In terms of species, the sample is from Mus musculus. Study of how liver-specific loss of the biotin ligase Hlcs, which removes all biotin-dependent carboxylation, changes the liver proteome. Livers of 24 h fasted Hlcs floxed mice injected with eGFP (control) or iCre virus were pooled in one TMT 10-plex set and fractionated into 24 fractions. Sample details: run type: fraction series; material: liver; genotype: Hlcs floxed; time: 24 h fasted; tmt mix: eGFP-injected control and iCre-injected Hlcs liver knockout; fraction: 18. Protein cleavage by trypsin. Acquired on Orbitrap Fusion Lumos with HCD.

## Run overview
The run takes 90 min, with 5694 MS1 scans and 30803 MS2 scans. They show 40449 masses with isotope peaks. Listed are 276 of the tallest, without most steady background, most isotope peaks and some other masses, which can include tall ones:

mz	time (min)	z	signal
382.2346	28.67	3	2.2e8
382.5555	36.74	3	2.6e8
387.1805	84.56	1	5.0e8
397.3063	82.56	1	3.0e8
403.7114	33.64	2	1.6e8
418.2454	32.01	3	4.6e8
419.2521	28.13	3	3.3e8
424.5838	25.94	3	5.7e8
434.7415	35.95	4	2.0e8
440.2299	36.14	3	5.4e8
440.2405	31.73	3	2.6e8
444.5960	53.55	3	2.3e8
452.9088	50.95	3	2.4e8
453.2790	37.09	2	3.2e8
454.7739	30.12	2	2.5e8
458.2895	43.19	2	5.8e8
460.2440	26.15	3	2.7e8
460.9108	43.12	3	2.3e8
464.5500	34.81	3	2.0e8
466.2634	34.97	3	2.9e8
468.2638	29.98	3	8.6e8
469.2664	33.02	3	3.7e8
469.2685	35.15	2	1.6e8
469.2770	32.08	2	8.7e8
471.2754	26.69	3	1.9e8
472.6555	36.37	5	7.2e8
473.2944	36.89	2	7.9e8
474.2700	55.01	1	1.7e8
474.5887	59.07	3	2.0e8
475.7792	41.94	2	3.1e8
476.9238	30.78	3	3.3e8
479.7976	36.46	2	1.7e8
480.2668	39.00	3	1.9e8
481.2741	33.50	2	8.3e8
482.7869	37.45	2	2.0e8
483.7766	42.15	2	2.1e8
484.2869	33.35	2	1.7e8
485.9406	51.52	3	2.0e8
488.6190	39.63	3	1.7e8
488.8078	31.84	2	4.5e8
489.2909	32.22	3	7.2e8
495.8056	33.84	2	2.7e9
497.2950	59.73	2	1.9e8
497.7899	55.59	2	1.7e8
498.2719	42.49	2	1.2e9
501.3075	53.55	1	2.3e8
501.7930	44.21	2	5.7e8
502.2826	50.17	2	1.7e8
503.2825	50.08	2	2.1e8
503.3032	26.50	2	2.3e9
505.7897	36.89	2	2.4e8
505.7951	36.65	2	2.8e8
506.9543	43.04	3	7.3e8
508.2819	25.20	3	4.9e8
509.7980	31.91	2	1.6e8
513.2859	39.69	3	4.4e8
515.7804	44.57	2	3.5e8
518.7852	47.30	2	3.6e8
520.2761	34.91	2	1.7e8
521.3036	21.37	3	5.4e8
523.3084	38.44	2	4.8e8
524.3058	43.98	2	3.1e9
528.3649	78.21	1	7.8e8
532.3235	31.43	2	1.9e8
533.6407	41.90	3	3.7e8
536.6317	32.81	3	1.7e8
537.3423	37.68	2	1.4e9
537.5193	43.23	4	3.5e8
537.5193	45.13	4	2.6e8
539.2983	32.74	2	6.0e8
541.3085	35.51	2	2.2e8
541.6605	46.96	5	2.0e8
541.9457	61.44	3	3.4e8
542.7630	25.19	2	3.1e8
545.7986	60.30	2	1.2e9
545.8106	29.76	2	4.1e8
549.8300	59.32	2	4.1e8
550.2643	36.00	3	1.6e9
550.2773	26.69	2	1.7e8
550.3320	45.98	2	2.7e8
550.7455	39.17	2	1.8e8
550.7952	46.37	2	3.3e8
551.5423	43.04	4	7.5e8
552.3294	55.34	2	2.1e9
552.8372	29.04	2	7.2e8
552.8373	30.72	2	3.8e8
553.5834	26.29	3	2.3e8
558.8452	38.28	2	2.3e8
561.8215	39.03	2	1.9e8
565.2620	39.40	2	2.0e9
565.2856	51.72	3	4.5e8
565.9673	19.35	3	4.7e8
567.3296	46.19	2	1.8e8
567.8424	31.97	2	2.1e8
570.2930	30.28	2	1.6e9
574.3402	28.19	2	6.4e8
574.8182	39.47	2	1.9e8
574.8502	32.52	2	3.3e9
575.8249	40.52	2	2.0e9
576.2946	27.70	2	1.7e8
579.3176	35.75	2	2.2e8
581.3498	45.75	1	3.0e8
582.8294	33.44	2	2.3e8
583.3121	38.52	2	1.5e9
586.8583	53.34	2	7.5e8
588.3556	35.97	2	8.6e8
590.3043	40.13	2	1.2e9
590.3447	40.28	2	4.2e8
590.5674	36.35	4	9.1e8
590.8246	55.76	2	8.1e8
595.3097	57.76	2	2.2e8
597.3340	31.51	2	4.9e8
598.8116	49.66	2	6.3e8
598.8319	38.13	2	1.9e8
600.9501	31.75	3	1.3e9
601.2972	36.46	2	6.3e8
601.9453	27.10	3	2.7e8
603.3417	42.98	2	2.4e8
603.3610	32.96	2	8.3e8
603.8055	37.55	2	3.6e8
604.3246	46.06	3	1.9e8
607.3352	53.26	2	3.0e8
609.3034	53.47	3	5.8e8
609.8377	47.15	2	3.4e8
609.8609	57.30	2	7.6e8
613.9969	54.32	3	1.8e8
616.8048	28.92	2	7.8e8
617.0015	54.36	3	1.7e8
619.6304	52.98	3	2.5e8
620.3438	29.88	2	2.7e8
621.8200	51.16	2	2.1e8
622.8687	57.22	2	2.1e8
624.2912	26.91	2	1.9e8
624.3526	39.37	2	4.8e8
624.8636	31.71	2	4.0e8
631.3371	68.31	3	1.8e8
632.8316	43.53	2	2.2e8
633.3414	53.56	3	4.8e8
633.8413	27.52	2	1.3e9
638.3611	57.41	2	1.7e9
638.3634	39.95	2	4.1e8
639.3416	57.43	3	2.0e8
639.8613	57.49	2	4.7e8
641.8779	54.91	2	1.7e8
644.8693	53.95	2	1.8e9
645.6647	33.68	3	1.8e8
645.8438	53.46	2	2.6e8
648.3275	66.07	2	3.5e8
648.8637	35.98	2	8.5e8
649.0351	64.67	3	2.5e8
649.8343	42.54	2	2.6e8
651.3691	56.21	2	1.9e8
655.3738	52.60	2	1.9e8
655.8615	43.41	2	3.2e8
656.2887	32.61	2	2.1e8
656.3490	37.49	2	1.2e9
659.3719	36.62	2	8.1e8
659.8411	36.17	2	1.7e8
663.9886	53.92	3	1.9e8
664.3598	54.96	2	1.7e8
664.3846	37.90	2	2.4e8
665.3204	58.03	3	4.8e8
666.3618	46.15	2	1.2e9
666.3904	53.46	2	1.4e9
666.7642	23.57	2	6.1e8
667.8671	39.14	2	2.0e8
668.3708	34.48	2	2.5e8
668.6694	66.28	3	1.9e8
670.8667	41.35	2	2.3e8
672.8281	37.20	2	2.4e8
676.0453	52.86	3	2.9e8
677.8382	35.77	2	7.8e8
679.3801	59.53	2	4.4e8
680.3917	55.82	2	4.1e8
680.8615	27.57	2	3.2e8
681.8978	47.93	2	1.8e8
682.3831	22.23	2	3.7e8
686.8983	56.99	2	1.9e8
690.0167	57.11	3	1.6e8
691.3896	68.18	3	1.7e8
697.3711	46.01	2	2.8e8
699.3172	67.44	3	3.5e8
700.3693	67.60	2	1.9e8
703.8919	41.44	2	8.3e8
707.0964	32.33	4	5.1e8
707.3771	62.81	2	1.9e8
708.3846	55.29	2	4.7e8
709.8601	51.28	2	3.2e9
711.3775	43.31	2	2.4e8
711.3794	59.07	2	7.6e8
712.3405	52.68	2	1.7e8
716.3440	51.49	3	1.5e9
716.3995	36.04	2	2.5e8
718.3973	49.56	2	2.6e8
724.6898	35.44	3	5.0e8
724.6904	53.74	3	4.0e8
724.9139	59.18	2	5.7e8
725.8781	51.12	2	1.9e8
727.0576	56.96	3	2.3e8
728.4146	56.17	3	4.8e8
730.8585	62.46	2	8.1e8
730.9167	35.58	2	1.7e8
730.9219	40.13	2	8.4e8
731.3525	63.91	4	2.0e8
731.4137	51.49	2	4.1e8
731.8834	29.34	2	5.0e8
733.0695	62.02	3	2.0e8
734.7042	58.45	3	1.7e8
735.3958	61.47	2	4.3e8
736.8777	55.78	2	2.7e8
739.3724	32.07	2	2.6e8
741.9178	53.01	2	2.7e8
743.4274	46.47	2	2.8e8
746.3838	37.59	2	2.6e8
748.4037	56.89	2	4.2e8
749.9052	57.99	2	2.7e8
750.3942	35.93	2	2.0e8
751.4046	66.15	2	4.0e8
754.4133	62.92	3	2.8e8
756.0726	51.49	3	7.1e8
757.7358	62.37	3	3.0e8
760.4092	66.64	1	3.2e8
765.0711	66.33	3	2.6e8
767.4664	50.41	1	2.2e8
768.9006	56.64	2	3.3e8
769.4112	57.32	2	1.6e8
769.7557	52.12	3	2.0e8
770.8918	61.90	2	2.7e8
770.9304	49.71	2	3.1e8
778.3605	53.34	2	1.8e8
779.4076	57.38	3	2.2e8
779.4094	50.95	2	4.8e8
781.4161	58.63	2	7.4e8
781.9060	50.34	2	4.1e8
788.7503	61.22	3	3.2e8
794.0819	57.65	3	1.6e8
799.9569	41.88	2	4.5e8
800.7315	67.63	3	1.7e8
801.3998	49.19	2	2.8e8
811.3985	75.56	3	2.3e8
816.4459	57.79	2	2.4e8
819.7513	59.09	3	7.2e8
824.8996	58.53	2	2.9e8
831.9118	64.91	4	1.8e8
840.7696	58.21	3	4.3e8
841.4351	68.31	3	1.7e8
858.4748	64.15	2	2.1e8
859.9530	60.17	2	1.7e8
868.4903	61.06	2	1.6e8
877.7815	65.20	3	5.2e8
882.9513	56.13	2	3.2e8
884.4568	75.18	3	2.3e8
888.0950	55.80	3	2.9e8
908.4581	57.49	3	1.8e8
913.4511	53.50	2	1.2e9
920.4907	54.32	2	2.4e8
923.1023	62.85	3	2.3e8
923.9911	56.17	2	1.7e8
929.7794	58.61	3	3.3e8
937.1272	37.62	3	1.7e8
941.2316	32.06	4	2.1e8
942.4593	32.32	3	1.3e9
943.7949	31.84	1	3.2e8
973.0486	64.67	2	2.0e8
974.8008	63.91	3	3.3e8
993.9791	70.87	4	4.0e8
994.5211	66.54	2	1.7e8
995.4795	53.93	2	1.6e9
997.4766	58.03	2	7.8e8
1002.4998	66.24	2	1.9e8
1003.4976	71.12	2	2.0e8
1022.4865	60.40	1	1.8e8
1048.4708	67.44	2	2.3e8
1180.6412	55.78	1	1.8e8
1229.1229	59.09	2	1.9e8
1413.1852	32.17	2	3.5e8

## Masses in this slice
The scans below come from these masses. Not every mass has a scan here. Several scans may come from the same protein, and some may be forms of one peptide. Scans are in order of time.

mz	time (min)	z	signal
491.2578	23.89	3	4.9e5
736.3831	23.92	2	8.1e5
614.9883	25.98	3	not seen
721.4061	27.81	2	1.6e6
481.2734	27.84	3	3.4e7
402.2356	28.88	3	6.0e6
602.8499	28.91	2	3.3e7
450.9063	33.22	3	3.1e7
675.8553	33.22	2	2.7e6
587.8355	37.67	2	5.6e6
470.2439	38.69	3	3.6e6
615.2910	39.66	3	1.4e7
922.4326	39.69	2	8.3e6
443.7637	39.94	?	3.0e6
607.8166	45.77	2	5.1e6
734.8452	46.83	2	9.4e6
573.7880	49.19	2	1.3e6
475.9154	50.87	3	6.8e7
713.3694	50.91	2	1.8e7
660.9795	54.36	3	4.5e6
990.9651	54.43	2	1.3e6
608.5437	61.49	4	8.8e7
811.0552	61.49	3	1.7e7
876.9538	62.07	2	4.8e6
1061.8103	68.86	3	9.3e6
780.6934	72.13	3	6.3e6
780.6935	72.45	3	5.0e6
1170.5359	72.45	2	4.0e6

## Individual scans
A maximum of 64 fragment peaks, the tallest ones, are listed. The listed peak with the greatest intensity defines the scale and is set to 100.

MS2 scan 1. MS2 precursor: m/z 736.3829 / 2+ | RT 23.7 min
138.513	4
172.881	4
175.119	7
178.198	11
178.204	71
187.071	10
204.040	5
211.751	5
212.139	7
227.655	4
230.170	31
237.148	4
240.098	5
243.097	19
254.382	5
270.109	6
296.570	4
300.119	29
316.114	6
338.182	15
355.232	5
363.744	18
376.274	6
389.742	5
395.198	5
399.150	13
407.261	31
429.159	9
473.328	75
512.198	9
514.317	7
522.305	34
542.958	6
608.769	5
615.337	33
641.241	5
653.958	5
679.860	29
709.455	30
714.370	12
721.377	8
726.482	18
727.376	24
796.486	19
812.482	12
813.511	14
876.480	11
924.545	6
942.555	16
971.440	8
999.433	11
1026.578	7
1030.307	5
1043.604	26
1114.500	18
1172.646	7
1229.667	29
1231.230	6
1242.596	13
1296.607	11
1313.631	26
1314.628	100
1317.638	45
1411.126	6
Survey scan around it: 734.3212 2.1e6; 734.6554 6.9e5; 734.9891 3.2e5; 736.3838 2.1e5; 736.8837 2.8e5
Peak identities:
- y1 +K(+229.16), 376.274
- y2 +P, 473.328
- y4 +PR, 726.482
- y5 +S, 813.511
- y5(2+), 407.261
- y6 +E, 942.555
- y7 +T, 1043.604
- y7(2+), 522.305
- y8 +E, 1172.646
- y9 +G, 1229.667
- y9(2+), 615.337
- y10(2+) +E, 679.860
- b2 +(+42.01)-AE, 243.097
- b3 +G, 300.119
- b4 +E, 429.159
- b9, 999.433
- y4-17, 709.455
- y5-17, 796.486
- y6-18, 924.545
- y7-17, 1026.578
- b5-18, 512.198
- b6-18, 641.241
- a9, 971.440
- prec-18(2+), 727.376
- int. EG, 187.071
- int. EGE, 316.114
- cleaved tag, 230.170
First choice: (+42.01)-AEGETESPRPK(+229.16) (0.99)
Protein: Insulin-induced gene 2 protein (Insig2, Q91WG1)

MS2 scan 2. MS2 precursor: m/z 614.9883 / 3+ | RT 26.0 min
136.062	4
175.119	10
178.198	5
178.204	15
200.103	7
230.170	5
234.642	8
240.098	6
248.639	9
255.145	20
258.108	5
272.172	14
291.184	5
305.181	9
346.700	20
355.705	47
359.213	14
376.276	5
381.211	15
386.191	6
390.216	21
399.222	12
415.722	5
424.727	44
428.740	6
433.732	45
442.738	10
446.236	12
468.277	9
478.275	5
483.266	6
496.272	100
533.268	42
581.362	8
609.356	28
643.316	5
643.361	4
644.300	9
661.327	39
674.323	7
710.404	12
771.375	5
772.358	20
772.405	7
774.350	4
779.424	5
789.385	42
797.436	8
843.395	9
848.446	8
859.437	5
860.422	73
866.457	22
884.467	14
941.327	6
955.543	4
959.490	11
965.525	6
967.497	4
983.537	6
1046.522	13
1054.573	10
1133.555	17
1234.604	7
Peak identities:
- y1 +R, 175.119
- y2 +P, 272.172
- y4 +SS, 446.236
- y5 +S, 533.268
- y6 +Q, 661.327
- y7 +Q, 789.385
- y8 +A, 860.422
- y9 +V, 959.490
- y10 +S, 1046.522
- y11 +S, 1133.555
- y12 +T, 1234.604
- b1 +(+229.16)-E, 359.213
- b2 +H, 496.272
- b2(2+), 248.639
- b3 +I, 609.356
- b3(2+), 305.181
- b4 +T, 710.404
- b4(2+), 355.705
- b5 +S, 797.436
- b5(2+), 399.222
- b6 +S, 884.467
- b6(2+), 442.738
- b7 +V, 983.537
- b8 +A, 1054.573
- y2-17, 255.145
- y6-18, 643.316
- y6-17, 644.300
- y7-18, 771.375
- y7-17, 772.358
- y7-18(2+), 386.191
- y8-17, 843.395
- b4-18(2+), 346.700
- b5-18, 779.424
- b5-18(2+), 390.216
- b6-18, 866.457
- b6-18(2+), 433.732
- b7-18, 965.525
- b7-18(2+), 483.266
- a2, 468.277
- a3, 581.362
- a7, 955.543
- int. AQ, 200.103
- cleaved tag, 230.170
First choice: (+229.16)-EHITSSVAQQSSSPR (0.99)
Protein: Sodium-dependent phosphate transport protein 3 (Slc17a2, Q5SZA1)

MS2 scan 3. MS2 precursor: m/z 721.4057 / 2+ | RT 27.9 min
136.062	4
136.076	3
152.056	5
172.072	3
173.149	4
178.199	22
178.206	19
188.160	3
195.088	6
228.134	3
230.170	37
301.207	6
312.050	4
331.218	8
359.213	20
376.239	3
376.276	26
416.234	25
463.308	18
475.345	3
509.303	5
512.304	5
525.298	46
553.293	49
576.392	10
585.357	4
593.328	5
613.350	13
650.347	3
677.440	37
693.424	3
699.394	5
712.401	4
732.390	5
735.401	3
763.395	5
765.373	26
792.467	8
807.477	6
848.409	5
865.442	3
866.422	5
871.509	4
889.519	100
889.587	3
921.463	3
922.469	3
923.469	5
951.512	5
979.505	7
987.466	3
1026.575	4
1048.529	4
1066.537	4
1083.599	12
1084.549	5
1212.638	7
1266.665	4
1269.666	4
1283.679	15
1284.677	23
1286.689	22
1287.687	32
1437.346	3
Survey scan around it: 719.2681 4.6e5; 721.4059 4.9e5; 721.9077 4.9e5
Peak identities:
- y1 +K(+229.16), 376.276
- y2 +S, 463.308
- y3 +L, 576.392
- y4 +T, 677.440
- y5 +D, 792.467
- y6 +P, 889.519
- y7 +H, 1026.575
- y8 +G, 1083.599
- b1 +(+229.16)-E, 359.213
- b2 +G, 416.234
- b3 +H, 553.293
- b4 +P, 650.347
- b5 +D, 765.373
- b6 +T, 866.422
- b7 +L, 979.505
- b8 +S, 1066.537
- y6-18, 871.509
- b6-18, 848.409
- b8-18, 1048.529
- a1, 331.218
- a3, 525.298
- a7, 951.512
- prec-18(2+), 712.401
- int. GH, 195.088
- cleaved tag, 230.170
First choice: (+229.16)-EGHPDTLSK(+229.16) (0.99)
Protein: Protein S100-A9 (S100a9, P31725)

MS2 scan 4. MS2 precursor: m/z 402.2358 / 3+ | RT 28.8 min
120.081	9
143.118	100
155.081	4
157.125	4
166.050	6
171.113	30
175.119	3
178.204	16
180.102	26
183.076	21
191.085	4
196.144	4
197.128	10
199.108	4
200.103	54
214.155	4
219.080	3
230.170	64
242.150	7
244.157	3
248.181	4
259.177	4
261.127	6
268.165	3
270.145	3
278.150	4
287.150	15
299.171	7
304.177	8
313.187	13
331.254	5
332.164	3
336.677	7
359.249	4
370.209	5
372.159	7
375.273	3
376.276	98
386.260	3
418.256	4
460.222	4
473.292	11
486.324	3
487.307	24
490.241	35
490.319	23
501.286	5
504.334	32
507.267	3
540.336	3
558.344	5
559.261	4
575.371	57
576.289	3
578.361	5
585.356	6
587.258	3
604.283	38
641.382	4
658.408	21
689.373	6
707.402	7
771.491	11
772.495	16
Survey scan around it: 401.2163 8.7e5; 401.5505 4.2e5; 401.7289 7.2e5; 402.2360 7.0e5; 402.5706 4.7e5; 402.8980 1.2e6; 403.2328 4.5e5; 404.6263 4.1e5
Peak identities:
- y1 +K(+229.16), 376.276
- y2 +Q, 504.334
- y3 +A, 575.371
- b2 +AV, 171.113
- b3 +A, 242.150
- b4 +Q, 370.209
- y1-17, 359.249
- y2-18, 486.324
- y2-17, 487.307
- y2-17(2+), 244.157
- y3-17, 558.344
- y4-64, 658.408
- y5-64, 771.491
- a2, 143.118
- a3, 214.155
- int. M(+15.99)A-28, 191.085
- int. AQ, 200.103
- int. M(+15.99)A, 219.080
- int. LM(+15.99), 261.127
- int. VAQ, 299.171
- int. AQL, 313.187
- int. LM(+15.99)A, 332.164
- int. AQLM(+15.99), 460.222
- cleaved tag, 230.170
First choice: AVAQLM(+15.99)AQK(+229.16) (0.99)
Protein: 3-oxoacyl-[acyl-carrier-protein] reductase (Cbr4, Q91VT4)

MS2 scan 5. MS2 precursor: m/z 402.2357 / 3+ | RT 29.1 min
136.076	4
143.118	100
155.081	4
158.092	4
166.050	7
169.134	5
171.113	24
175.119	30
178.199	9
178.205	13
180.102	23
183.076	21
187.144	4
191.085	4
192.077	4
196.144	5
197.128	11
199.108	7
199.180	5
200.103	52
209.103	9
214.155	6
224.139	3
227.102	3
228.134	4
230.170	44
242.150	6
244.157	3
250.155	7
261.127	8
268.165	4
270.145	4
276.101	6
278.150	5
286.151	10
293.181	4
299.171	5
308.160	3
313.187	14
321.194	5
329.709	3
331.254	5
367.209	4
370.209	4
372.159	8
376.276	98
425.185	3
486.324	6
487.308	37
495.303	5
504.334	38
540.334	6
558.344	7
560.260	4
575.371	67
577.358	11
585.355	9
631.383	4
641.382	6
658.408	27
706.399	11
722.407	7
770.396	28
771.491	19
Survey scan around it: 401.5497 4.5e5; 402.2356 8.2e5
Same precursor as scan 4 and at about the same time. The peaks in common include that scan's b2, b3, b4, y1, y2 and y3.
Peak identities:
- y1 +K(+229.16), 376.276
- y2 +Q, 504.334
- y3 +A, 575.371
- y4 +M(+15.99), 722.407
- b2 +AV, 171.113
- b3 +A, 242.150
- b4 +Q, 370.209
- y2-18, 486.324
- y2-17, 487.308
- y2-17(2+), 244.157
- y3-17, 558.344
- y4-64, 658.408
- y5-64, 771.491
- b3-18, 224.139
- a2, 143.118
- a3, 214.155
- int. AQ, 200.103
- int. LM(+15.99), 261.127
- int. VAQ, 299.171
- int. AQL, 313.187
- cleaved tag, 230.170
First choice: AVAQLM(+15.99)AQK(+229.16) (0.99)
Protein: 3-oxoacyl-[acyl-carrier-protein] reductase (Cbr4, Q91VT4)

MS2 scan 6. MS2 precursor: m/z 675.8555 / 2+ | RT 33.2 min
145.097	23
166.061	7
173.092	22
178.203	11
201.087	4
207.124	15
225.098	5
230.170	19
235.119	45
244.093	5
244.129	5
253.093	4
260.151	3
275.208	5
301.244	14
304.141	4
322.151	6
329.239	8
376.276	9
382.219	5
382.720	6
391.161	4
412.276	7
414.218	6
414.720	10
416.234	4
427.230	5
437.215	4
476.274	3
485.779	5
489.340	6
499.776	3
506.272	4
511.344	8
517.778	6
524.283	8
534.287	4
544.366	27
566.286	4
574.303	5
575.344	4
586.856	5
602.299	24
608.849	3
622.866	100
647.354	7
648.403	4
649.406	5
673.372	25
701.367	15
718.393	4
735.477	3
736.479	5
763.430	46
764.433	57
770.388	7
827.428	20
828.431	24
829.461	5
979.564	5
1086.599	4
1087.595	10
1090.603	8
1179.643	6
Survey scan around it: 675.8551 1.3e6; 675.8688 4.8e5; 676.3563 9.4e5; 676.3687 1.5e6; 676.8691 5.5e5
Peak identities:
- y4, 427.230
- y5 +P, 524.283
- b1 +(+229.16)-V, 329.239
- b2 +M(+15.99), 476.274
- b3 +V, 575.344
- b5 +HD, 827.428
- b5(2+), 414.218
- y5-18, 506.272
- b2-64, 412.276
- b3-64, 511.344
- b4-64, 648.403
- b5-64, 763.430
- a1, 301.244
- cleaved tag, 230.170
First choice: (+229.16)-VM(+15.99)VHDPHSLA (0.90)
Protein: H-2 class I histocompatibility antigen, K-B alpha chain (H2-K1, P01901)

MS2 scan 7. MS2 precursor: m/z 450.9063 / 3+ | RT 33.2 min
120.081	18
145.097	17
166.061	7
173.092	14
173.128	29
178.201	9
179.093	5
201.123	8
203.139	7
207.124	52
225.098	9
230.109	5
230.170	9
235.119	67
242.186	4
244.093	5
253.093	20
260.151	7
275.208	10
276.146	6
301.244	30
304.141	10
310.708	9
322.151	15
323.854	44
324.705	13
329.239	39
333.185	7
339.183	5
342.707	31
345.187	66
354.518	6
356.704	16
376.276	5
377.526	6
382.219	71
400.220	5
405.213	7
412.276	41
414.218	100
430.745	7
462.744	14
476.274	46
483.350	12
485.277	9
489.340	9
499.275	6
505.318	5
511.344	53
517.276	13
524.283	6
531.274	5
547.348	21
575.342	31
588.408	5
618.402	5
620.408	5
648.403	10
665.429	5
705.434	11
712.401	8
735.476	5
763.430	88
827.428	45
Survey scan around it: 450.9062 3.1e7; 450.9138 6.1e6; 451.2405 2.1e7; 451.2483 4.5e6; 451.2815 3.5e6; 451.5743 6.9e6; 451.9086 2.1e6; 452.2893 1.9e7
Same neutral mass as scan 6, at another charge and at about the same time. The peaks in common include scan 6's b1, b2, b3, b5, b5(2+) and y5.
Peak identities:
- y2 +LA, 203.139
- y5 +PHS, 524.283
- b1 +(+229.16)-V, 329.239
- b2 +M(+15.99), 476.274
- b3 +V, 575.342
- b4 +H, 712.401
- b4(2+), 356.704
- b5 +D, 827.428
- b5(2+), 414.218
- b6(2+) +P, 462.744
- b7(2+) +H, 531.274
- b2-64, 412.276
- b3-64, 511.344
- b4-64, 648.403
- b5-64, 763.430
- b5-18(2+), 405.213
- a1, 301.244
- a3, 547.348
- int. PHS-18, 304.141
- int. PHS, 322.151
- cleaved tag, 230.170
First choice: (+229.16)-VM(+15.99)VHDPHSLA (0.99)
Protein: H-2 class I histocompatibility antigen, K-B alpha chain (H2-K1, P01901)

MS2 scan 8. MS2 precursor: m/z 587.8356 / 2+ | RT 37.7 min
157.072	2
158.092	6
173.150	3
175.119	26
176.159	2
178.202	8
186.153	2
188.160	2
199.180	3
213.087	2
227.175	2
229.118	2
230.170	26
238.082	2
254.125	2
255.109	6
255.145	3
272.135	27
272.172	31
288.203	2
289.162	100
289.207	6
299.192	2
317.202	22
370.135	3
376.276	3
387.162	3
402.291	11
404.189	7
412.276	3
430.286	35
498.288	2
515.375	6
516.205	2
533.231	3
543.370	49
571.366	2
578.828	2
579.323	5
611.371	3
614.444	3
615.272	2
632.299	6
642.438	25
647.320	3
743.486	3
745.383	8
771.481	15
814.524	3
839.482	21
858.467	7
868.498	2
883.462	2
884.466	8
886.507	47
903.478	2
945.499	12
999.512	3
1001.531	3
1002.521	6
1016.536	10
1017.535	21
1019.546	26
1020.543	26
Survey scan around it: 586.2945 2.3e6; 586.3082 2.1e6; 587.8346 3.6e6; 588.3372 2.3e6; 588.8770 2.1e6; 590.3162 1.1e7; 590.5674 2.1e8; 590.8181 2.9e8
Peak identities:
- y1 +R, 175.119
- y2 +N, 289.162
- y3 +D, 404.189
- y4 +E, 533.231
- y5 +V, 632.299
- y6 +I, 745.383
- y7 +I, 858.467
- b1 +(+229.16)-S, 317.202
- b2 +I, 430.286
- b3 +I, 543.370
- b4 +V, 642.438
- b5 +E, 771.481
- b6 +D, 886.507
- y1-17, 158.092
- y2-17, 272.135
- y3-17, 387.162
- y4-17, 516.205
- y5-17, 615.272
- b2-18, 412.276
- b6-18, 868.498
- a1, 289.207
- a2, 402.291
- a3, 515.375
- a4, 614.444
- a5, 743.486
- prec-18(2+), 578.828
- prec-17(2+), 579.323
- int. II-28, 199.180
- int. II, 227.175
- int. VE, 229.118
- cleaved tag, 230.170
First choice: (+229.16)-SIIVEDNR (0.99)
Protein: Mitochondrial import inner membrane translocase subunit Tim21 (Timm21, Q8CCM6)

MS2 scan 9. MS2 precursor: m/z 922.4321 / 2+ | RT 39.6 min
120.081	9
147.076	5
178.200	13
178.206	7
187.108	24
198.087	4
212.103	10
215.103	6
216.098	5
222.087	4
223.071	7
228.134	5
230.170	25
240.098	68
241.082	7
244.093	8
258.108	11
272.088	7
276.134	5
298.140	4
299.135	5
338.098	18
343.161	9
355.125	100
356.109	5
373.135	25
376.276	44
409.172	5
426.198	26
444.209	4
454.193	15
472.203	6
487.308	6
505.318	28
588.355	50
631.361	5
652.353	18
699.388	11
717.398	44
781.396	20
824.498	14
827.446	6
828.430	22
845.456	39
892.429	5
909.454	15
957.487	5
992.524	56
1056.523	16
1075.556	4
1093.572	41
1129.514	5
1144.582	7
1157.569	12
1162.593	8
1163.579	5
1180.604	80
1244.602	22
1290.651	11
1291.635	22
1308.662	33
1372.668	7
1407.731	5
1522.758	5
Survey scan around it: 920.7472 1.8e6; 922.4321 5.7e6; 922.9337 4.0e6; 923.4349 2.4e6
Peak identities:
- y1 +K(+229.16), 376.276
- y2 +E, 505.318
- y3 +M(+15.99), 652.353
- y4 +E, 781.396
- y5 +Q, 909.454
- y6 +F, 1056.523
- y7 +T, 1157.569
- y8 +S, 1244.602
- y9 +Q, 1372.668
- b2 +EQ, 258.108
- b3 +D, 373.135
- b4 +V, 472.203
- y2-18, 487.308
- y3-64, 588.355
- y4-64, 717.398
- y5-64, 845.456
- y5-17, 892.429
- y6-64, 992.524
- y7-64, 1093.572
- y8-64, 1180.604
- y9-64, 1308.662
- y10-64, 1407.731
- y11-64, 1522.758
- b2-18, 240.098
- b2-17, 241.082
- b3-18, 355.125
- b3-17, 356.109
- b4-18, 454.193
- a4, 444.209
- int. QDV, 343.161
- imm F, 120.081
- cleaved tag, 230.170
First choice: EQDVQSTFQEM(+15.99)EK(+229.16) (0.99)
Protein: 3-oxoacyl-[acyl-carrier-protein] reductase (Cbr4, Q91VT4)

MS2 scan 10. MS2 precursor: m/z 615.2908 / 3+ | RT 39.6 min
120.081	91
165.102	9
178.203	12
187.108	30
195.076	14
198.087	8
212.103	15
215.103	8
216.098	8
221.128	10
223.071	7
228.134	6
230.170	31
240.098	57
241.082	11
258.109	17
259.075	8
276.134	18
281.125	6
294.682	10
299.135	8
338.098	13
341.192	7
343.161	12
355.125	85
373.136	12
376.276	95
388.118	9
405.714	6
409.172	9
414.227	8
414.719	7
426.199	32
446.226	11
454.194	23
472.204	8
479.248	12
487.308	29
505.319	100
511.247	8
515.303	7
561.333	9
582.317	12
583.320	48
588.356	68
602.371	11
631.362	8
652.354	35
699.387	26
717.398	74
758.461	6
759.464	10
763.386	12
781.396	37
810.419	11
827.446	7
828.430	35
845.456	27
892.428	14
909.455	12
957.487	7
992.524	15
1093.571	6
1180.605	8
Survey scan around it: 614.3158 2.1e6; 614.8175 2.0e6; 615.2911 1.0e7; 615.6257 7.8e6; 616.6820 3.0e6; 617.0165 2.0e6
The same neutral mass as scan 9, in a different charge state and at about the same time. Recurring here: that scan's b2, b3, b4, y1, y2, y3, y4 and y5.
Peak identities:
- y1 +K(+229.16), 376.276
- y2 +E, 505.319
- y3 +M(+15.99), 652.354
- y4 +E, 781.396
- y5 +Q, 909.455
- b2 +EQ, 258.109
- b3 +D, 373.136
- b4 +V, 472.204
- y2-18, 487.308
- y3-64, 588.356
- y4-64, 717.398
- y4-18, 763.386
- y5-64, 845.456
- y5-17, 892.428
- y5-18(2+), 446.226
- y6-64, 992.524
- y7-64, 1093.571
- y8-64, 1180.605
- b2-18, 240.098
- b2-17, 241.082
- b3-18, 355.125
- b4-18, 454.194
- int. DV-28, 187.108
- int. QS-18, 198.087
- int. DV, 215.103
- int. QS, 216.098
- int. VQ, 228.134
- int. FQ, 276.134
- int. QDV, 343.161
- imm F, 120.081
- cleaved tag, 230.170
First choice: EQDVQSTFQEM(+15.99)EK(+229.16) (0.99)
Protein: 3-oxoacyl-[acyl-carrier-protein] reductase (Cbr4, Q91VT4)

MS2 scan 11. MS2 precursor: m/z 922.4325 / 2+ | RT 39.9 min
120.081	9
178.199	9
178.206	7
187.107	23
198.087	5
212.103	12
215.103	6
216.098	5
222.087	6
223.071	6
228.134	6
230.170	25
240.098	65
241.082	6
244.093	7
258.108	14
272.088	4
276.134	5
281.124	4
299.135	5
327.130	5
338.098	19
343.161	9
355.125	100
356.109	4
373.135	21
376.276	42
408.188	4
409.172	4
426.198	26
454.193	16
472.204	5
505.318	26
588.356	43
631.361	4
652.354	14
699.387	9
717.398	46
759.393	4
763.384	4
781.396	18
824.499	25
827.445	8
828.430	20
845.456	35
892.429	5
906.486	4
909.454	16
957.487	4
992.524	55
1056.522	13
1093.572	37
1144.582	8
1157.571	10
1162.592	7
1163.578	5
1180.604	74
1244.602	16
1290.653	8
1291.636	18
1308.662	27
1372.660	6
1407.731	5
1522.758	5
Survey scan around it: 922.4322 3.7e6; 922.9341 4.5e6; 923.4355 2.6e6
The same neutral mass as scan 10, in a different charge state and at about the same time. The peaks in common include that scan's b2, b3, b4, y1, y2, y3, y4 and y5.
Peak identities:
- y1 +K(+229.16), 376.276
- y2 +E, 505.318
- y3 +M(+15.99), 652.354
- y4 +E, 781.396
- y5 +Q, 909.454
- y6 +F, 1056.522
- y7 +T, 1157.571
- y8 +S, 1244.602
- y9 +Q, 1372.660
- b2 +EQ, 258.108
- b3 +D, 373.135
- b4 +V, 472.204
- y3-64, 588.356
- y4-64, 717.398
- y4-18, 763.384
- y5-64, 845.456
- y5-17, 892.429
- y6-64, 992.524
- y7-64, 1093.572
- y8-64, 1180.604
- y9-64, 1308.662
- y10-64, 1407.731
- y11-64, 1522.758
- b2-18, 240.098
- b2-17, 241.082
- b3-18, 355.125
- b3-17, 356.109
- b4-18, 454.193
- int. QDV, 343.161
- imm F, 120.081
- cleaved tag, 230.170
First choice: EQDVQSTFQEM(+15.99)EK(+229.16) (0.99)
Protein: 3-oxoacyl-[acyl-carrier-protein] reductase (Cbr4, Q91VT4)

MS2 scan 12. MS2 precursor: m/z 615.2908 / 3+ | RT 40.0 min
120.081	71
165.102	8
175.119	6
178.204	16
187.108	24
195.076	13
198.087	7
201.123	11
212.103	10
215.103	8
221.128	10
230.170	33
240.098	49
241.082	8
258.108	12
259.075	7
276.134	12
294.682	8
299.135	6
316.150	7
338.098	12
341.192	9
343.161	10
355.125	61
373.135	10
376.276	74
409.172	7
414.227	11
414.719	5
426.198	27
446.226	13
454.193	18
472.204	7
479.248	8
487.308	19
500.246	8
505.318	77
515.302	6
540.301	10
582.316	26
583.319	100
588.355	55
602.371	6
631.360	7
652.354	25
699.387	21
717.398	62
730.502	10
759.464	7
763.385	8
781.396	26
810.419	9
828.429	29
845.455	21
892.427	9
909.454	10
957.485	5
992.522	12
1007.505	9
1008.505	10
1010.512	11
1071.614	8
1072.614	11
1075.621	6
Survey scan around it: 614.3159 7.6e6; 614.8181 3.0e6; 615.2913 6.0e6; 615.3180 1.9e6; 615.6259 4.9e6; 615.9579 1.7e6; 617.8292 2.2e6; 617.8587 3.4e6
The same precursor as scan 10 and at about the same time. Recurring here: scan 10's b2, b3, b4, y1, y2, y3, y4 and y5.
Peak identities:
- y1 +K(+229.16), 376.276
- y2 +E, 505.318
- y3 +M(+15.99), 652.354
- y4 +E, 781.396
- y5 +Q, 909.454
- b2 +EQ, 258.108
- b3 +D, 373.135
- b4 +V, 472.204
- y2-18, 487.308
- y3-64, 588.355
- y4-64, 717.398
- y4-18, 763.385
- y5-64, 845.455
- y5-17, 892.427
- y5-18(2+), 446.226
- y6-64, 992.522
- b2-18, 240.098
- b2-17, 241.082
- b3-18, 355.125
- b4-18, 454.193
- int. DV-28, 187.108
- int. DV, 215.103
- int. FQ, 276.134
- int. QDV, 343.161
- imm F, 120.081
- cleaved tag, 230.170
First choice: EQDVQSTFQEM(+15.99)EK(+229.16) (0.99)
Protein: 3-oxoacyl-[acyl-carrier-protein] reductase (Cbr4, Q91VT4)

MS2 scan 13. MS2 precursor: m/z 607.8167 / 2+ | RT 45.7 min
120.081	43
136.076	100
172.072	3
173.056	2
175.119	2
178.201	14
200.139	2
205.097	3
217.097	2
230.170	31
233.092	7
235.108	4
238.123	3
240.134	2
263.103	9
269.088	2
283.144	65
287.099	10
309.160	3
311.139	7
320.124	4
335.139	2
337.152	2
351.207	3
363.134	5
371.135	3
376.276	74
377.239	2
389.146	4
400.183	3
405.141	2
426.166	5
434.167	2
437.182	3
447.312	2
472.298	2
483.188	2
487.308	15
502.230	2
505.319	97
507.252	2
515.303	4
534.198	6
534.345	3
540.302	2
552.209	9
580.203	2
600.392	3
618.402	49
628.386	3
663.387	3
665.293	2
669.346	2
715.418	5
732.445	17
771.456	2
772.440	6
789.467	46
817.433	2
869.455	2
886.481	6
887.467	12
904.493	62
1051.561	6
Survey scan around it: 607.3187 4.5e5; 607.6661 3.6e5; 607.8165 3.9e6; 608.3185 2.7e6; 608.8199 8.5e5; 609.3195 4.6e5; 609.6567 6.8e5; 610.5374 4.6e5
Peak identities:
- y1 +K(+229.16), 376.276
- y2 +E, 505.319
- y3 +L, 618.402
- y4 +N, 732.445
- y5 +G, 789.467
- y6 +D, 904.493
- y7 +F, 1051.561
- b2 +YF, 311.139
- b3 +D, 426.166
- b4 +G, 483.188
- y2-18, 487.308
- y3-18, 600.392
- y4-17, 715.418
- y5-18, 771.456
- y5-17, 772.440
- y6-18, 886.481
- y6-17, 887.467
- b5-17, 580.203
- a2, 283.144
- int. GN, 172.072
- int. DG, 173.056
- int. FD-28, 235.108
- int. FD, 263.103
- int. DGN, 287.099
- int. FDG, 320.124
- int. DGNL, 400.183
- int. FDGN, 434.167
- imm F, 120.081
- imm Y, 136.076
- cleaved tag, 230.170
First choice: YFDGNLEK(+229.16) (0.99)
Protein: E3 ubiquitin-protein ligase ARIH1 (Arih1, Q9Z1K5)

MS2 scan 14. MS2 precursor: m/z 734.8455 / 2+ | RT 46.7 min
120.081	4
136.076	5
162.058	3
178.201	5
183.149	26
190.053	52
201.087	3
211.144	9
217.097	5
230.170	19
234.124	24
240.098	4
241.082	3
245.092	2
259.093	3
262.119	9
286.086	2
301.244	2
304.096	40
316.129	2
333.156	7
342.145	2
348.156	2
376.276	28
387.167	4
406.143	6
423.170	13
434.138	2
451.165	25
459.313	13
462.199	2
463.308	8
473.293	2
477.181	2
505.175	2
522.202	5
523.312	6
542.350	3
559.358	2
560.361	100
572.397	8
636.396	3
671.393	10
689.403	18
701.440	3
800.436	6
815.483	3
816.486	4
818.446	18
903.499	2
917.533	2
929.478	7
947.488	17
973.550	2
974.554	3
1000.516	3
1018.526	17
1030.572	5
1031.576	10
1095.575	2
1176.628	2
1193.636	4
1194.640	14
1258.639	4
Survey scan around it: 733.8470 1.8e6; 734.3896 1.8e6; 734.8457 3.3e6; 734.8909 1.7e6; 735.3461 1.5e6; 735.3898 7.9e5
Peak identities:
- y1 +K(+229.16), 376.276
- y2 +S, 463.308
- y3 +P, 560.361
- y4 +E, 689.403
- y5 +E, 818.446
- y6 +E, 947.488
- y7 +A, 1018.526
- b1 +(+42.01)-M(+15.99), 190.053
- b2 +N, 304.096
- b3 +F, 451.165
- b4 +A, 522.202
- y3-18, 542.350
- y4-18, 671.393
- y5-18, 800.436
- y6-18, 929.478
- y7-18, 1000.516
- b2-64, 240.098
- b2-18, 286.086
- b3-64, 387.167
- b3-17, 434.138
- b4-17, 505.175
- a1, 162.058
- a3, 423.170
- int. AE, 201.087
- int. NF-28, 234.124
- int. EE-18, 241.082
- int. EE, 259.093
- int. NF, 262.119
- int. NFA, 333.156
- int. FAE, 348.156
- int. NFAE, 462.199
- imm F, 120.081
- cleaved tag, 230.170
First choice: (+42.01)-M(+15.99)NFAEEEPSK(+229.16) (0.99)
Protein: Glutamyl aminopeptidase (Enpep, P16406)

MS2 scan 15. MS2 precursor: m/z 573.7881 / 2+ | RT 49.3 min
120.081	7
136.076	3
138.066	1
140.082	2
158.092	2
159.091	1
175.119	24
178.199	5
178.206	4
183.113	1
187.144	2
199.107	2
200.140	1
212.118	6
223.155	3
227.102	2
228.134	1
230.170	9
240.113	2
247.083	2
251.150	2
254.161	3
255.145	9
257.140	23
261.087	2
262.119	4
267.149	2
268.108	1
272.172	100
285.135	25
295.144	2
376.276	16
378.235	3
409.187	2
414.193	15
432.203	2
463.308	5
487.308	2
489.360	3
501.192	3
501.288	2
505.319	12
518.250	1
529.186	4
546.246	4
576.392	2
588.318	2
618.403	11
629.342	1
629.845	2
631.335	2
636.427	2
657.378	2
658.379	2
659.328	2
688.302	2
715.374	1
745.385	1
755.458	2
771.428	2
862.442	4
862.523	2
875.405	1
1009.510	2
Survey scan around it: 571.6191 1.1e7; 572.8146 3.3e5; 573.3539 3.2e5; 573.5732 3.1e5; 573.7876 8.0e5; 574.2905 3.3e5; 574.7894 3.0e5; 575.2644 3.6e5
Peak identities:
- y1 +R, 175.119
- y2 +P, 272.172
- y6, 715.374
- y7 +F, 862.442
- y8 +F, 1009.510
- b2 +HF, 285.135
- b3 +F, 432.203
- b4 +N, 546.246
- b5 +I, 659.328
- b7 +TD, 875.405
- y1-17, 158.092
- y2-18, 254.161
- y2-17, 255.145
- b3-18, 414.193
- a2, 257.140
- a4, 518.250
- a5, 631.335
- int. NI-28, 200.140
- int. NI, 228.134
- int. FN, 262.119
- int. FF-28, 267.149
- int. FF, 295.144
- int. FFN, 409.187
- imm F, 120.081
First choice: HFFNITDPR (0.99)
Protein: Sideroflexin-2 (Sfxn2, Q925N2)

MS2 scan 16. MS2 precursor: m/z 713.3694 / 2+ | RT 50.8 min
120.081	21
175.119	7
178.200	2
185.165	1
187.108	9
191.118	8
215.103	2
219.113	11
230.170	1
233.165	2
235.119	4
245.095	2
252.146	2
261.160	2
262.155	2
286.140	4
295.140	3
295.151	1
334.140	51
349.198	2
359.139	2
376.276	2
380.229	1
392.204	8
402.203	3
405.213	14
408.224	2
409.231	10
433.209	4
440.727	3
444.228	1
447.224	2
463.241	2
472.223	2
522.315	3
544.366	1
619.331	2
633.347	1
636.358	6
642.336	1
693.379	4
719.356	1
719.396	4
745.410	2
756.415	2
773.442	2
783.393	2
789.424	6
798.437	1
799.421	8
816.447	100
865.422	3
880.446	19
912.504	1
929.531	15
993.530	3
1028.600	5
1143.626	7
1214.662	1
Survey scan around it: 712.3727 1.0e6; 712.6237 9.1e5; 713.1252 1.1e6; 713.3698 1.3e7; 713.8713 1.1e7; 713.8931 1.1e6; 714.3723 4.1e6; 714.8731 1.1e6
Peak identities:
- y1 +R, 175.119
- y3 +PH, 409.231
- y4 +L, 522.315
- y5 +N, 636.358
- y6 +M(+15.99), 783.393
- y6(2+), 392.204
- y7 +P, 880.446
- y7(2+), 440.727
- y8 +I, 993.530
- b2 +FA, 219.113
- b3 +D, 334.140
- b4 +V, 433.209
- y2-17, 295.151
- y5-17, 619.331
- y6-64, 719.396
- y7-64, 816.447
- y8-64, 929.531
- y9-64, 1028.600
- y10-64, 1143.626
- y11-64, 1214.662
- a2, 191.118
- a4, 405.213
- int. DV-28, 187.108
- int. DV, 215.103
- int. PH, 235.119
- int. PM(+15.99), 245.095
- int. ADV, 286.140
- int. PM(+15.99)N, 359.139
- int. IPM(+15.99)N, 472.223
- imm F, 120.081
First choice: FADVIPM(+15.99)NLPHR (0.99)
Protein: Cytochrome P450 2F2 (Cyp2f2, P33267)

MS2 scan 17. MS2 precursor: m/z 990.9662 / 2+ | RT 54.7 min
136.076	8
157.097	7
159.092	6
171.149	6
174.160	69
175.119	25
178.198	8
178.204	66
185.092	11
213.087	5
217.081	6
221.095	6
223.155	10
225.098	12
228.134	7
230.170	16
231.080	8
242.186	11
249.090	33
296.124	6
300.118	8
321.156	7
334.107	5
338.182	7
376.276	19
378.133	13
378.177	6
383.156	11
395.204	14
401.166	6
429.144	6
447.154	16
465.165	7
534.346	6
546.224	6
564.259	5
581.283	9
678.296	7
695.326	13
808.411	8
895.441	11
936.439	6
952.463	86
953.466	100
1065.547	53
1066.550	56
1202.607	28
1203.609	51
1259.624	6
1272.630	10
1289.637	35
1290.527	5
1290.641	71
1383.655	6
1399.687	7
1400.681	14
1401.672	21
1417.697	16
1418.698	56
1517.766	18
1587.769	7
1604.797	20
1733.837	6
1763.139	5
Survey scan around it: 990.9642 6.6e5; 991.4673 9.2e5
Peak identities:
- y1 +R, 175.119
- y2 +Y, 338.182
- y3 +G, 395.204
- y4 +W, 581.283
- y5 +N, 695.326
- y6 +L, 808.411
- y7 +S, 895.441
- y8 +G, 952.463
- y9 +I, 1065.547
- y10 +H, 1202.607
- y11 +S, 1289.637
- y12 +Q, 1417.697
- b2 +M(+15.99)T, 249.090
- b3 +E, 378.133
- b4 +S, 465.165
- y2-17, 321.156
- y3-17, 378.177
- y4-17, 564.259
- y5-17, 678.296
- y12-18, 1399.687
- y12-17, 1400.681
- b2-64, 185.092
- b2-18, 231.080
- b4-64, 401.166
- b4-18, 447.154
- b5-18, 546.224
- a2, 221.095
- imm Y, 136.076
- imm W, 159.092
- y8 iso1, 953.466
- y9 iso1, 1066.550
First choice: M(+15.99)TESVQSHIGSLNWGYR (0.99)
Protein: Thioredoxin reductase 1, cytoplasmic (Txnrd1, Q9JMH6)

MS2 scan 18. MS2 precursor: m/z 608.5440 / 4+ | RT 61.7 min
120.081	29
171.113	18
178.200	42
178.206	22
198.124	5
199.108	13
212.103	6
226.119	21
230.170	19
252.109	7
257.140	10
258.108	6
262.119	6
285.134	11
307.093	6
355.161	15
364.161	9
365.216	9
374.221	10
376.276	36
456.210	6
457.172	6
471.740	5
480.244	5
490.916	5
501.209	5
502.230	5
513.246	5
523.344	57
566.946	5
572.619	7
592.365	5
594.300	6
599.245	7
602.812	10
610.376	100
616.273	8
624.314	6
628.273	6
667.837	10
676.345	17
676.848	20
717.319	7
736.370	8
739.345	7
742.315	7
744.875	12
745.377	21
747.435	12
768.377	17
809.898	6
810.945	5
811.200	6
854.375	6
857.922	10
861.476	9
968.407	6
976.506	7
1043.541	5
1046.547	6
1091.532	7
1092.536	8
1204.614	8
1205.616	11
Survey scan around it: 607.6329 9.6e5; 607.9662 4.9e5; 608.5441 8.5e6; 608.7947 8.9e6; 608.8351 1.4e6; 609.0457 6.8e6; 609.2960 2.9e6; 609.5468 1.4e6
Peak identities:
- y1 +K(+229.16), 376.276
- y2 +F, 523.344
- y3 +S, 610.376
- y4 +H, 747.435
- y4(2+), 374.221
- y5 +N, 861.476
- y6 +D, 976.506
- y7 +D, 1091.532
- y8 +L, 1204.614
- y8(2+), 602.812
- y9(2+) +F, 676.345
- y10(2+) +H, 744.875
- y12(2+) +PE, 857.922
- b2 +TP, 199.108
- b4 +QE, 456.210
- b6 +FN, 717.319
- y3-18, 592.365
- y4-18(2+), 365.216
- y6-17(2+), 480.244
- y8-17(2+), 594.300
- y9-17(2+), 667.837
- a2, 171.113
- int. PQ-28, 198.124
- int. NP, 212.103
- int. PQ, 226.119
- int. NH, 252.109
- int. HF-28, 257.140
- int. QE, 258.108
- int. FN, 262.119
- int. HF, 285.134
- int. PQE, 355.161
- int. PEH, 364.161
- int. PQEF, 502.230
- int. HFLD, 513.246
- int. PQEFN, 616.273
- int. PEHFL, 624.314
- int. PEHFLD, 739.345
- imm F, 120.081
- cleaved tag, 230.170
- y9(2+) iso1, 676.848
- y10(2+) iso1, 745.377
- y7 iso1, 1092.536
- y8 iso1, 1205.616
First choice: TPQEFNPEHFLDDNHSFK(+229.16) (0.99)
Protein: Cytochrome P450 2F2 (Cyp2f2, P33267)

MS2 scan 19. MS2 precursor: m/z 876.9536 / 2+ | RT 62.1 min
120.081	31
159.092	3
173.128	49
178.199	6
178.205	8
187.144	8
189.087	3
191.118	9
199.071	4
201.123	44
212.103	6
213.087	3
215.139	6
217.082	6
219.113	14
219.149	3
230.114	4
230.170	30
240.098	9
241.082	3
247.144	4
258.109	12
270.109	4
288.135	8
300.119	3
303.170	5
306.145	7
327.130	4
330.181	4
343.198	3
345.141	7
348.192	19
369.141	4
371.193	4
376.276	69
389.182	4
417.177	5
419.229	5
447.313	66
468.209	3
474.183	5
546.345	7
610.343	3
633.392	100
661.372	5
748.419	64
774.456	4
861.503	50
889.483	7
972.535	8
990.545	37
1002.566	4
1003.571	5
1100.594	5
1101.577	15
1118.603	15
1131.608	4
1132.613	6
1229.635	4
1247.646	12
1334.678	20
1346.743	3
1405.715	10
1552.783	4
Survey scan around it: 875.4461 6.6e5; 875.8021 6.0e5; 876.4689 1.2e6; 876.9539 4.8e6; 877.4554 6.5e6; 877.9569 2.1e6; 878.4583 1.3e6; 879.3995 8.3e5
Peak identities:
- y1 +K(+229.16), 376.276
- y2 +A, 447.313
- y3 +W, 633.392
- y4 +D, 748.419
- y5 +L, 861.503
- y6 +E, 990.545
- y7 +Q, 1118.603
- y8 +E, 1247.646
- y9 +S, 1334.678
- y10 +A, 1405.715
- y11 +F, 1552.783
- b2 +TV, 201.123
- b3 +F, 348.192
- b4 +A, 419.229
- y6-18, 972.535
- y7-18, 1100.594
- y7-17, 1101.577
- y8-18, 1229.635
- b3-18, 330.181
- a2, 173.128
- int. SE-28, 189.087
- int. FA-28, 191.118
- int. SE-18, 199.071
- int. SE, 217.082
- int. FA, 219.113
- int. VF-28, 219.149
- int. EQ-28, 230.114
- int. EQ-18, 240.098
- int. VF, 247.144
- int. EQ, 258.109
- int. FAS-18, 288.135
- int. FAS, 306.145
- int. SEQ-18, 327.130
- int. SEQ, 345.141
- int. QEL, 371.193
- int. SEQE, 474.183
- imm F, 120.081
- imm W, 159.092
- cleaved tag, 230.170
First choice: TVFASEQELDWAK(+229.16) (0.99)
Protein: Sideroflexin-2 (Sfxn2, Q925N2)

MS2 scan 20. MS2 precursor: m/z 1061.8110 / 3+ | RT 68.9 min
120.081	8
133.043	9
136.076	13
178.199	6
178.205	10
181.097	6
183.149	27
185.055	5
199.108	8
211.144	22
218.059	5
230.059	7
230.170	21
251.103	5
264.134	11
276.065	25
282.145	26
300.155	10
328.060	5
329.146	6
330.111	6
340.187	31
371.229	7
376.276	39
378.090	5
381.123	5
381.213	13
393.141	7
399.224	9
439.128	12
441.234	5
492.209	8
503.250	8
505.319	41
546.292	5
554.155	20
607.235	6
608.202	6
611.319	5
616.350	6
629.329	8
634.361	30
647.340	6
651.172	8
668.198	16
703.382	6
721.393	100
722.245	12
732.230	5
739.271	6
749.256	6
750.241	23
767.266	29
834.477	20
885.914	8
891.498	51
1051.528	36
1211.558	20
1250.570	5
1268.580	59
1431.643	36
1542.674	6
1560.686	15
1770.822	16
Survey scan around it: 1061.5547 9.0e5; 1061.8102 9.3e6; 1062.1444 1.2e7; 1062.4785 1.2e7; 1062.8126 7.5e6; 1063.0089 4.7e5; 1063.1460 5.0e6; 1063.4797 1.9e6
Peak identities:
- y1 +K(+229.16), 376.276
- y2 +E, 505.319
- y3 +E, 634.361
- y4 +S, 721.393
- y5 +L, 834.477
- y6 +G, 891.498
- y7 +C(+57.02), 1051.528
- y8 +C(+57.02), 1211.558
- y9 +G, 1268.580
- y10 +Y, 1431.643
- y11 +E, 1560.686
- y13 +PL, 1770.822
- y13(2+), 885.914
- b2 +C(+57.02)D, 276.065
- b3 +Y, 439.128
- b4 +D, 554.155
- b5 +N, 668.198
- b6 +V, 767.266
- y3-18, 616.350
- y4-18, 703.382
- y9-18, 1250.570
- y11-18, 1542.674
- b5-17, 651.172
- b6-18, 749.256
- b6-17, 750.241
- a1, 133.043
- a6, 739.271
- int. PT-18, 181.097
- int. PL-28, 183.149
- int. PT, 199.108
- int. PL, 211.144
- int. GC(+57.02), 218.059
- int. PTT-18, 282.145
- int. PTT, 300.155
- int. DNV, 329.146
- int. PLE, 340.187
- int. GC(+57.02)C(+57.02), 378.090
- int. YGC(+57.02), 381.123
- int. YDN, 393.141
- int. VPTT, 399.224
- int. TPLE, 441.234
- int. YDNV, 492.209
- int. PLEY, 503.250
- int. PTTVF, 546.292
- int. PTTVFT, 647.340
- imm F, 120.081
- imm Y, 136.076
- cleaved tag, 230.170
First choice: C(+57.02)DYDNVPTTVFTPLEYGC(+57.02)C(+57.02)GLSEEK(+229.16) (0.99)
Protein: Thioredoxin reductase 1, cytoplasmic (Txnrd1, Q9JMH6)

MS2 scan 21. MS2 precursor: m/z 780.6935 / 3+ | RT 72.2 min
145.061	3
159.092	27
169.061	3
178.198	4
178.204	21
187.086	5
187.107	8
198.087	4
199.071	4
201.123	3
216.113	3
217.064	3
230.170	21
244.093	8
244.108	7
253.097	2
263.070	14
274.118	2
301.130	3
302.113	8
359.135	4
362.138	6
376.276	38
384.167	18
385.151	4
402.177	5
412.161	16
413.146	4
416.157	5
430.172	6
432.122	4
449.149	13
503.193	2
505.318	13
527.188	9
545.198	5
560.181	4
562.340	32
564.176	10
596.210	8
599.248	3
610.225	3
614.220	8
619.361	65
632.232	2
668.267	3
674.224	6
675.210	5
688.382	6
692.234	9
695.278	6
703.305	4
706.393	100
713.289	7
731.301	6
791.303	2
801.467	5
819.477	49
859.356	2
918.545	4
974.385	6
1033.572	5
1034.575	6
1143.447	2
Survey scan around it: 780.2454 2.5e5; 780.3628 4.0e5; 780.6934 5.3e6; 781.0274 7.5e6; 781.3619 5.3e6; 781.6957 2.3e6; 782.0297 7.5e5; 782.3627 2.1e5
Peak identities:
- y1 +K(+229.16), 376.276
- y2 +E, 505.318
- y3 +G, 562.340
- y4 +G, 619.361
- y5 +S, 706.393
- y6 +L, 819.477
- y7 +V, 918.545
- y8 +D, 1033.572
- b3 +EGG, 244.093
- b4 +W, 430.172
- b5 +D, 545.198
- b6 +S, 632.232
- b7 +V, 731.301
- b8 +Q, 859.356
- b9 +D, 974.385
- y5-18, 688.382
- y6-18, 801.467
- b2-18, 169.061
- b4-18, 412.161
- b5-18, 527.188
- b6-18, 614.220
- b7-18, 713.289
- b10-17, 1143.447
- a4, 402.177
- a7, 703.305
- int. SG, 145.061
- int. SV, 187.107
- int. LS, 201.123
- int. GW-28, 216.113
- int. GW, 244.108
- int. M(+15.99)D, 263.070
- int. WD-28, 274.118
- int. GGW, 301.130
- int. WD, 302.113
- int. GWD, 359.135
- int. M(+15.99)DV, 362.138
- int. GGWD, 416.157
- int. DWM(+15.99), 449.149
- int. DWM(+15.99)D, 564.176
- imm W, 159.092
- cleaved tag, 230.170
- y8 iso1, 1034.575
First choice: EGGWDSVQDWM(+15.99)DVLSGGEK(+229.16) (0.95)
Protein: ATP-binding cassette sub-family D member 3 (Abcd3, P55096)

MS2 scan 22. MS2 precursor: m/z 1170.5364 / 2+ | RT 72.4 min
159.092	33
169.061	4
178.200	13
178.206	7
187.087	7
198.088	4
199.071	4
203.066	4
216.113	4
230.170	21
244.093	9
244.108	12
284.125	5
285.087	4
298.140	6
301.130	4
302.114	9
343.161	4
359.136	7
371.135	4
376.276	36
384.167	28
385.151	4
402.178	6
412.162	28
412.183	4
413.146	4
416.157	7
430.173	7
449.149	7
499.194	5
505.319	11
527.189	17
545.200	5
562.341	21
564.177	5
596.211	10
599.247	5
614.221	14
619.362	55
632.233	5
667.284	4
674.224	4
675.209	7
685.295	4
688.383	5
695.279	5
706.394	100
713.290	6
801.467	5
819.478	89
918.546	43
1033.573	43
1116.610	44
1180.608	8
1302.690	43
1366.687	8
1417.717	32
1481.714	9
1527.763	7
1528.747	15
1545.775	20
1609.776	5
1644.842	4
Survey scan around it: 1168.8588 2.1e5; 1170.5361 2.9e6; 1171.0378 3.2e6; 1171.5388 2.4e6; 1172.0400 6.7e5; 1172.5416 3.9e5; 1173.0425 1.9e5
Same neutral mass as scan 21, at another charge and at about the same time. The peaks in common include scan 21's y1, y2, y3, y4, y5, y6, y7 and y8.
Peak identities:
- y1 +K(+229.16), 376.276
- y2 +E, 505.319
- y3 +G, 562.341
- y4 +G, 619.362
- y5 +S, 706.394
- y6 +L, 819.478
- y7 +V, 918.546
- y8 +D, 1033.573
- y9 +M(+15.99), 1180.608
- y10 +W, 1366.687
- y11 +D, 1481.714
- y12 +Q, 1609.776
- b3 +EGG, 244.093
- b4 +W, 430.173
- b5 +D, 545.200
- b6 +S, 632.233
- y5-18, 688.383
- y6-18, 801.467
- y9-64, 1116.610
- y10-64, 1302.690
- y11-64, 1417.717
- y12-64, 1545.775
- y13-64, 1644.842
- b2-18, 169.061
- b4-18, 412.162
- b5-18, 527.189
- b6-18, 614.221
- b7-18, 713.290
- a4, 402.178
- int. DS, 203.066
- int. GW-28, 216.113
- int. GW, 244.108
- int. GGW, 301.130
- int. WD, 302.114
- int. VQD, 343.161
- int. GWD, 359.136
- int. GGWD, 416.157
- int. DWM(+15.99), 449.149
- int. DWM(+15.99)D, 564.177
- imm W, 159.092
- cleaved tag, 230.170
First choice: EGGWDSVQDWM(+15.99)DVLSGGEK(+229.16) (0.99)
Protein: ATP-binding cassette sub-family D member 3 (Abcd3, P55096)

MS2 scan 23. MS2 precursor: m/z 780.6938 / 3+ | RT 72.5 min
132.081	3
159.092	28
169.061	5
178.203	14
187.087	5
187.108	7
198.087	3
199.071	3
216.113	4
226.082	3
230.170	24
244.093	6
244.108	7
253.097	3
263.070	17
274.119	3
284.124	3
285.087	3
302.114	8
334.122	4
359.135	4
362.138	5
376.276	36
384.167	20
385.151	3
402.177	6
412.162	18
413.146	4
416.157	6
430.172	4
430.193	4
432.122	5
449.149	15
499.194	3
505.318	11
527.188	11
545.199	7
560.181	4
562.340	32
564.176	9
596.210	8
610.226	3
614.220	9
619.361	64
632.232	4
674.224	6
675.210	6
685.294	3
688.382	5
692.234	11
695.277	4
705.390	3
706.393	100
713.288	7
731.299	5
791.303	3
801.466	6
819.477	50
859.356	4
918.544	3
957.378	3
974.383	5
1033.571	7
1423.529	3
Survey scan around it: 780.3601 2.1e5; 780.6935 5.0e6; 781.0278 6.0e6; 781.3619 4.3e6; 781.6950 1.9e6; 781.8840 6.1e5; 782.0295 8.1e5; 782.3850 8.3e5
The same precursor as scan 21 and at about the same time. The peaks in common include scan 21's y1, y2, y3, y4, y5, y6, y7 and y8.
Peak identities:
- y1 +K(+229.16), 376.276
- y2 +E, 505.318
- y3 +G, 562.340
- y4 +G, 619.361
- y5 +S, 706.393
- y6 +L, 819.477
- y7 +V, 918.544
- y8 +D, 1033.571
- b3 +EGG, 244.093
- b4 +W, 430.172
- b5 +D, 545.199
- b6 +S, 632.232
- b7 +V, 731.299
- b8 +Q, 859.356
- b9 +D, 974.383
- y5-18, 688.382
- y6-18, 801.466
- b2-18, 169.061
- b3-18, 226.082
- b4-18, 412.162
- b5-18, 527.188
- b6-18, 614.220
- b7-18, 713.288
- a4, 402.177
- int. SV, 187.108
- int. GW-28, 216.113
- int. GW, 244.108
- int. M(+15.99)D, 263.070
- int. WD-28, 274.119
- int. WD, 302.114
- int. WM(+15.99), 334.122
- int. GWD, 359.135
- int. M(+15.99)DV, 362.138
- int. GGWD, 416.157
- int. DSVQ, 430.193
- int. DWM(+15.99), 449.149
- int. DWM(+15.99)D, 564.176
- imm W, 159.092
- cleaved tag, 230.170
First choice: EGGWDSVQDWM(+15.99)DVLSGGEK(+229.16) (0.95)
Protein: ATP-binding cassette sub-family D member 3 (Abcd3, P55096)

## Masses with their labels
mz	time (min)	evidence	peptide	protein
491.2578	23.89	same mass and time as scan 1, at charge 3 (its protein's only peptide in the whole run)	(+42.01)-AEGETESPRPK(+229.16)	Insig2 (rests on one peptide)
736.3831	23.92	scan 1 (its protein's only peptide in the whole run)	(+42.01)-AEGETESPRPK(+229.16)	Insig2 (rests on one peptide)
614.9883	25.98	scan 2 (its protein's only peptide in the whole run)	(+229.16)-EHITSSVAQQSSSPR	Slc17a2 (rests on one peptide)
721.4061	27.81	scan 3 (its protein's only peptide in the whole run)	(+229.16)-EGHPDTLSK(+229.16)	S100a9 (rests on one peptide)
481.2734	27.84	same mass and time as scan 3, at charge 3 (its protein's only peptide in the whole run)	(+229.16)-EGHPDTLSK(+229.16)	S100a9 (rests on one peptide)
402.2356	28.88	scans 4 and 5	AVAQLM(+15.99)AQK(+229.16)	Cbr4
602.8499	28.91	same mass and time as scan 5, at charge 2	AVAQLM(+15.99)AQK(+229.16)	Cbr4
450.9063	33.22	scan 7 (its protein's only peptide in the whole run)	(+229.16)-VM(+15.99)VHDPHSLA	H2-K1 (rests on one peptide)
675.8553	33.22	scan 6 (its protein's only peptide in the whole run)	(+229.16)-VM(+15.99)VHDPHSLA	H2-K1 (rests on one peptide)
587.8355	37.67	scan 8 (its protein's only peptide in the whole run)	(+229.16)-SIIVEDNR	Timm21 (rests on one peptide)
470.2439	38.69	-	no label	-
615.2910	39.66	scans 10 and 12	EQDVQSTFQEM(+15.99)EK(+229.16)	Cbr4
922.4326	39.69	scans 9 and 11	EQDVQSTFQEM(+15.99)EK(+229.16)	Cbr4
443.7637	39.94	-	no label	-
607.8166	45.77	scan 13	YFDGNLEK(+229.16)	Arih1
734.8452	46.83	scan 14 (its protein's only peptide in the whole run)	(+42.01)-M(+15.99)NFAEEEPSK(+229.16)	Enpep (rests on one peptide)
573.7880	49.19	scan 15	HFFNITDPR	Sfxn2
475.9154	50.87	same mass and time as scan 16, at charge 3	FADVIPM(+15.99)NLPHR	Cyp2f2
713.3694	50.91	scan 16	FADVIPM(+15.99)NLPHR	Cyp2f2
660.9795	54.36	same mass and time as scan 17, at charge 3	M(+15.99)TESVQSHIGSLNWGYR	Txnrd1
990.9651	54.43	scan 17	M(+15.99)TESVQSHIGSLNWGYR	Txnrd1
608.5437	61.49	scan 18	TPQEFNPEHFLDDNHSFK(+229.16)	Cyp2f2
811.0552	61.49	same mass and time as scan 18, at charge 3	TPQEFNPEHFLDDNHSFK(+229.16)	Cyp2f2
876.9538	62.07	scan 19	TVFASEQELDWAK(+229.16)	Sfxn2
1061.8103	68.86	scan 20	C(+57.02)DYDNVPTTVFTPLEYGC(+57.02)C(+57.02)GLSEEK(+229.16)	Txnrd1
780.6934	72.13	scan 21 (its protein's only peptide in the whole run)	EGGWDSVQDWM(+15.99)DVLSGGEK(+229.16)	Abcd3 (rests on one peptide)
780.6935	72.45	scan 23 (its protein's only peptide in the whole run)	EGGWDSVQDWM(+15.99)DVLSGGEK(+229.16)	Abcd3 (rests on one peptide)
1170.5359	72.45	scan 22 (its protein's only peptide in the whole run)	EGGWDSVQDWM(+15.99)DVLSGGEK(+229.16)	Abcd3 (rests on one peptide)

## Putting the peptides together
- Scans 4, 5, 9, 10, 11 and 12: 2 peptides of 3-oxoacyl-[acyl-carrier-protein] reductase (Cbr4, Q91VT4). These scans cover residues 17-25 and 60-72 of its 236 residues.
- Scans 15 and 19: 2 peptides of Sideroflexin-2 (Sfxn2, Q925N2). These scans cover residues 26-47 of its 322 residues.
- Scans 16 and 18: 2 peptides of Cytochrome P450 2F2 (Cyp2f2, P33267). These scans cover residues 359-370 and 404-421 of its 491 residues.
- Scans 17 and 20: 2 peptides of Thioredoxin reductase 1, cytoplasmic (Txnrd1, Q9JMH6). These scans cover residues 215-231 and 479-503 of its 613 residues.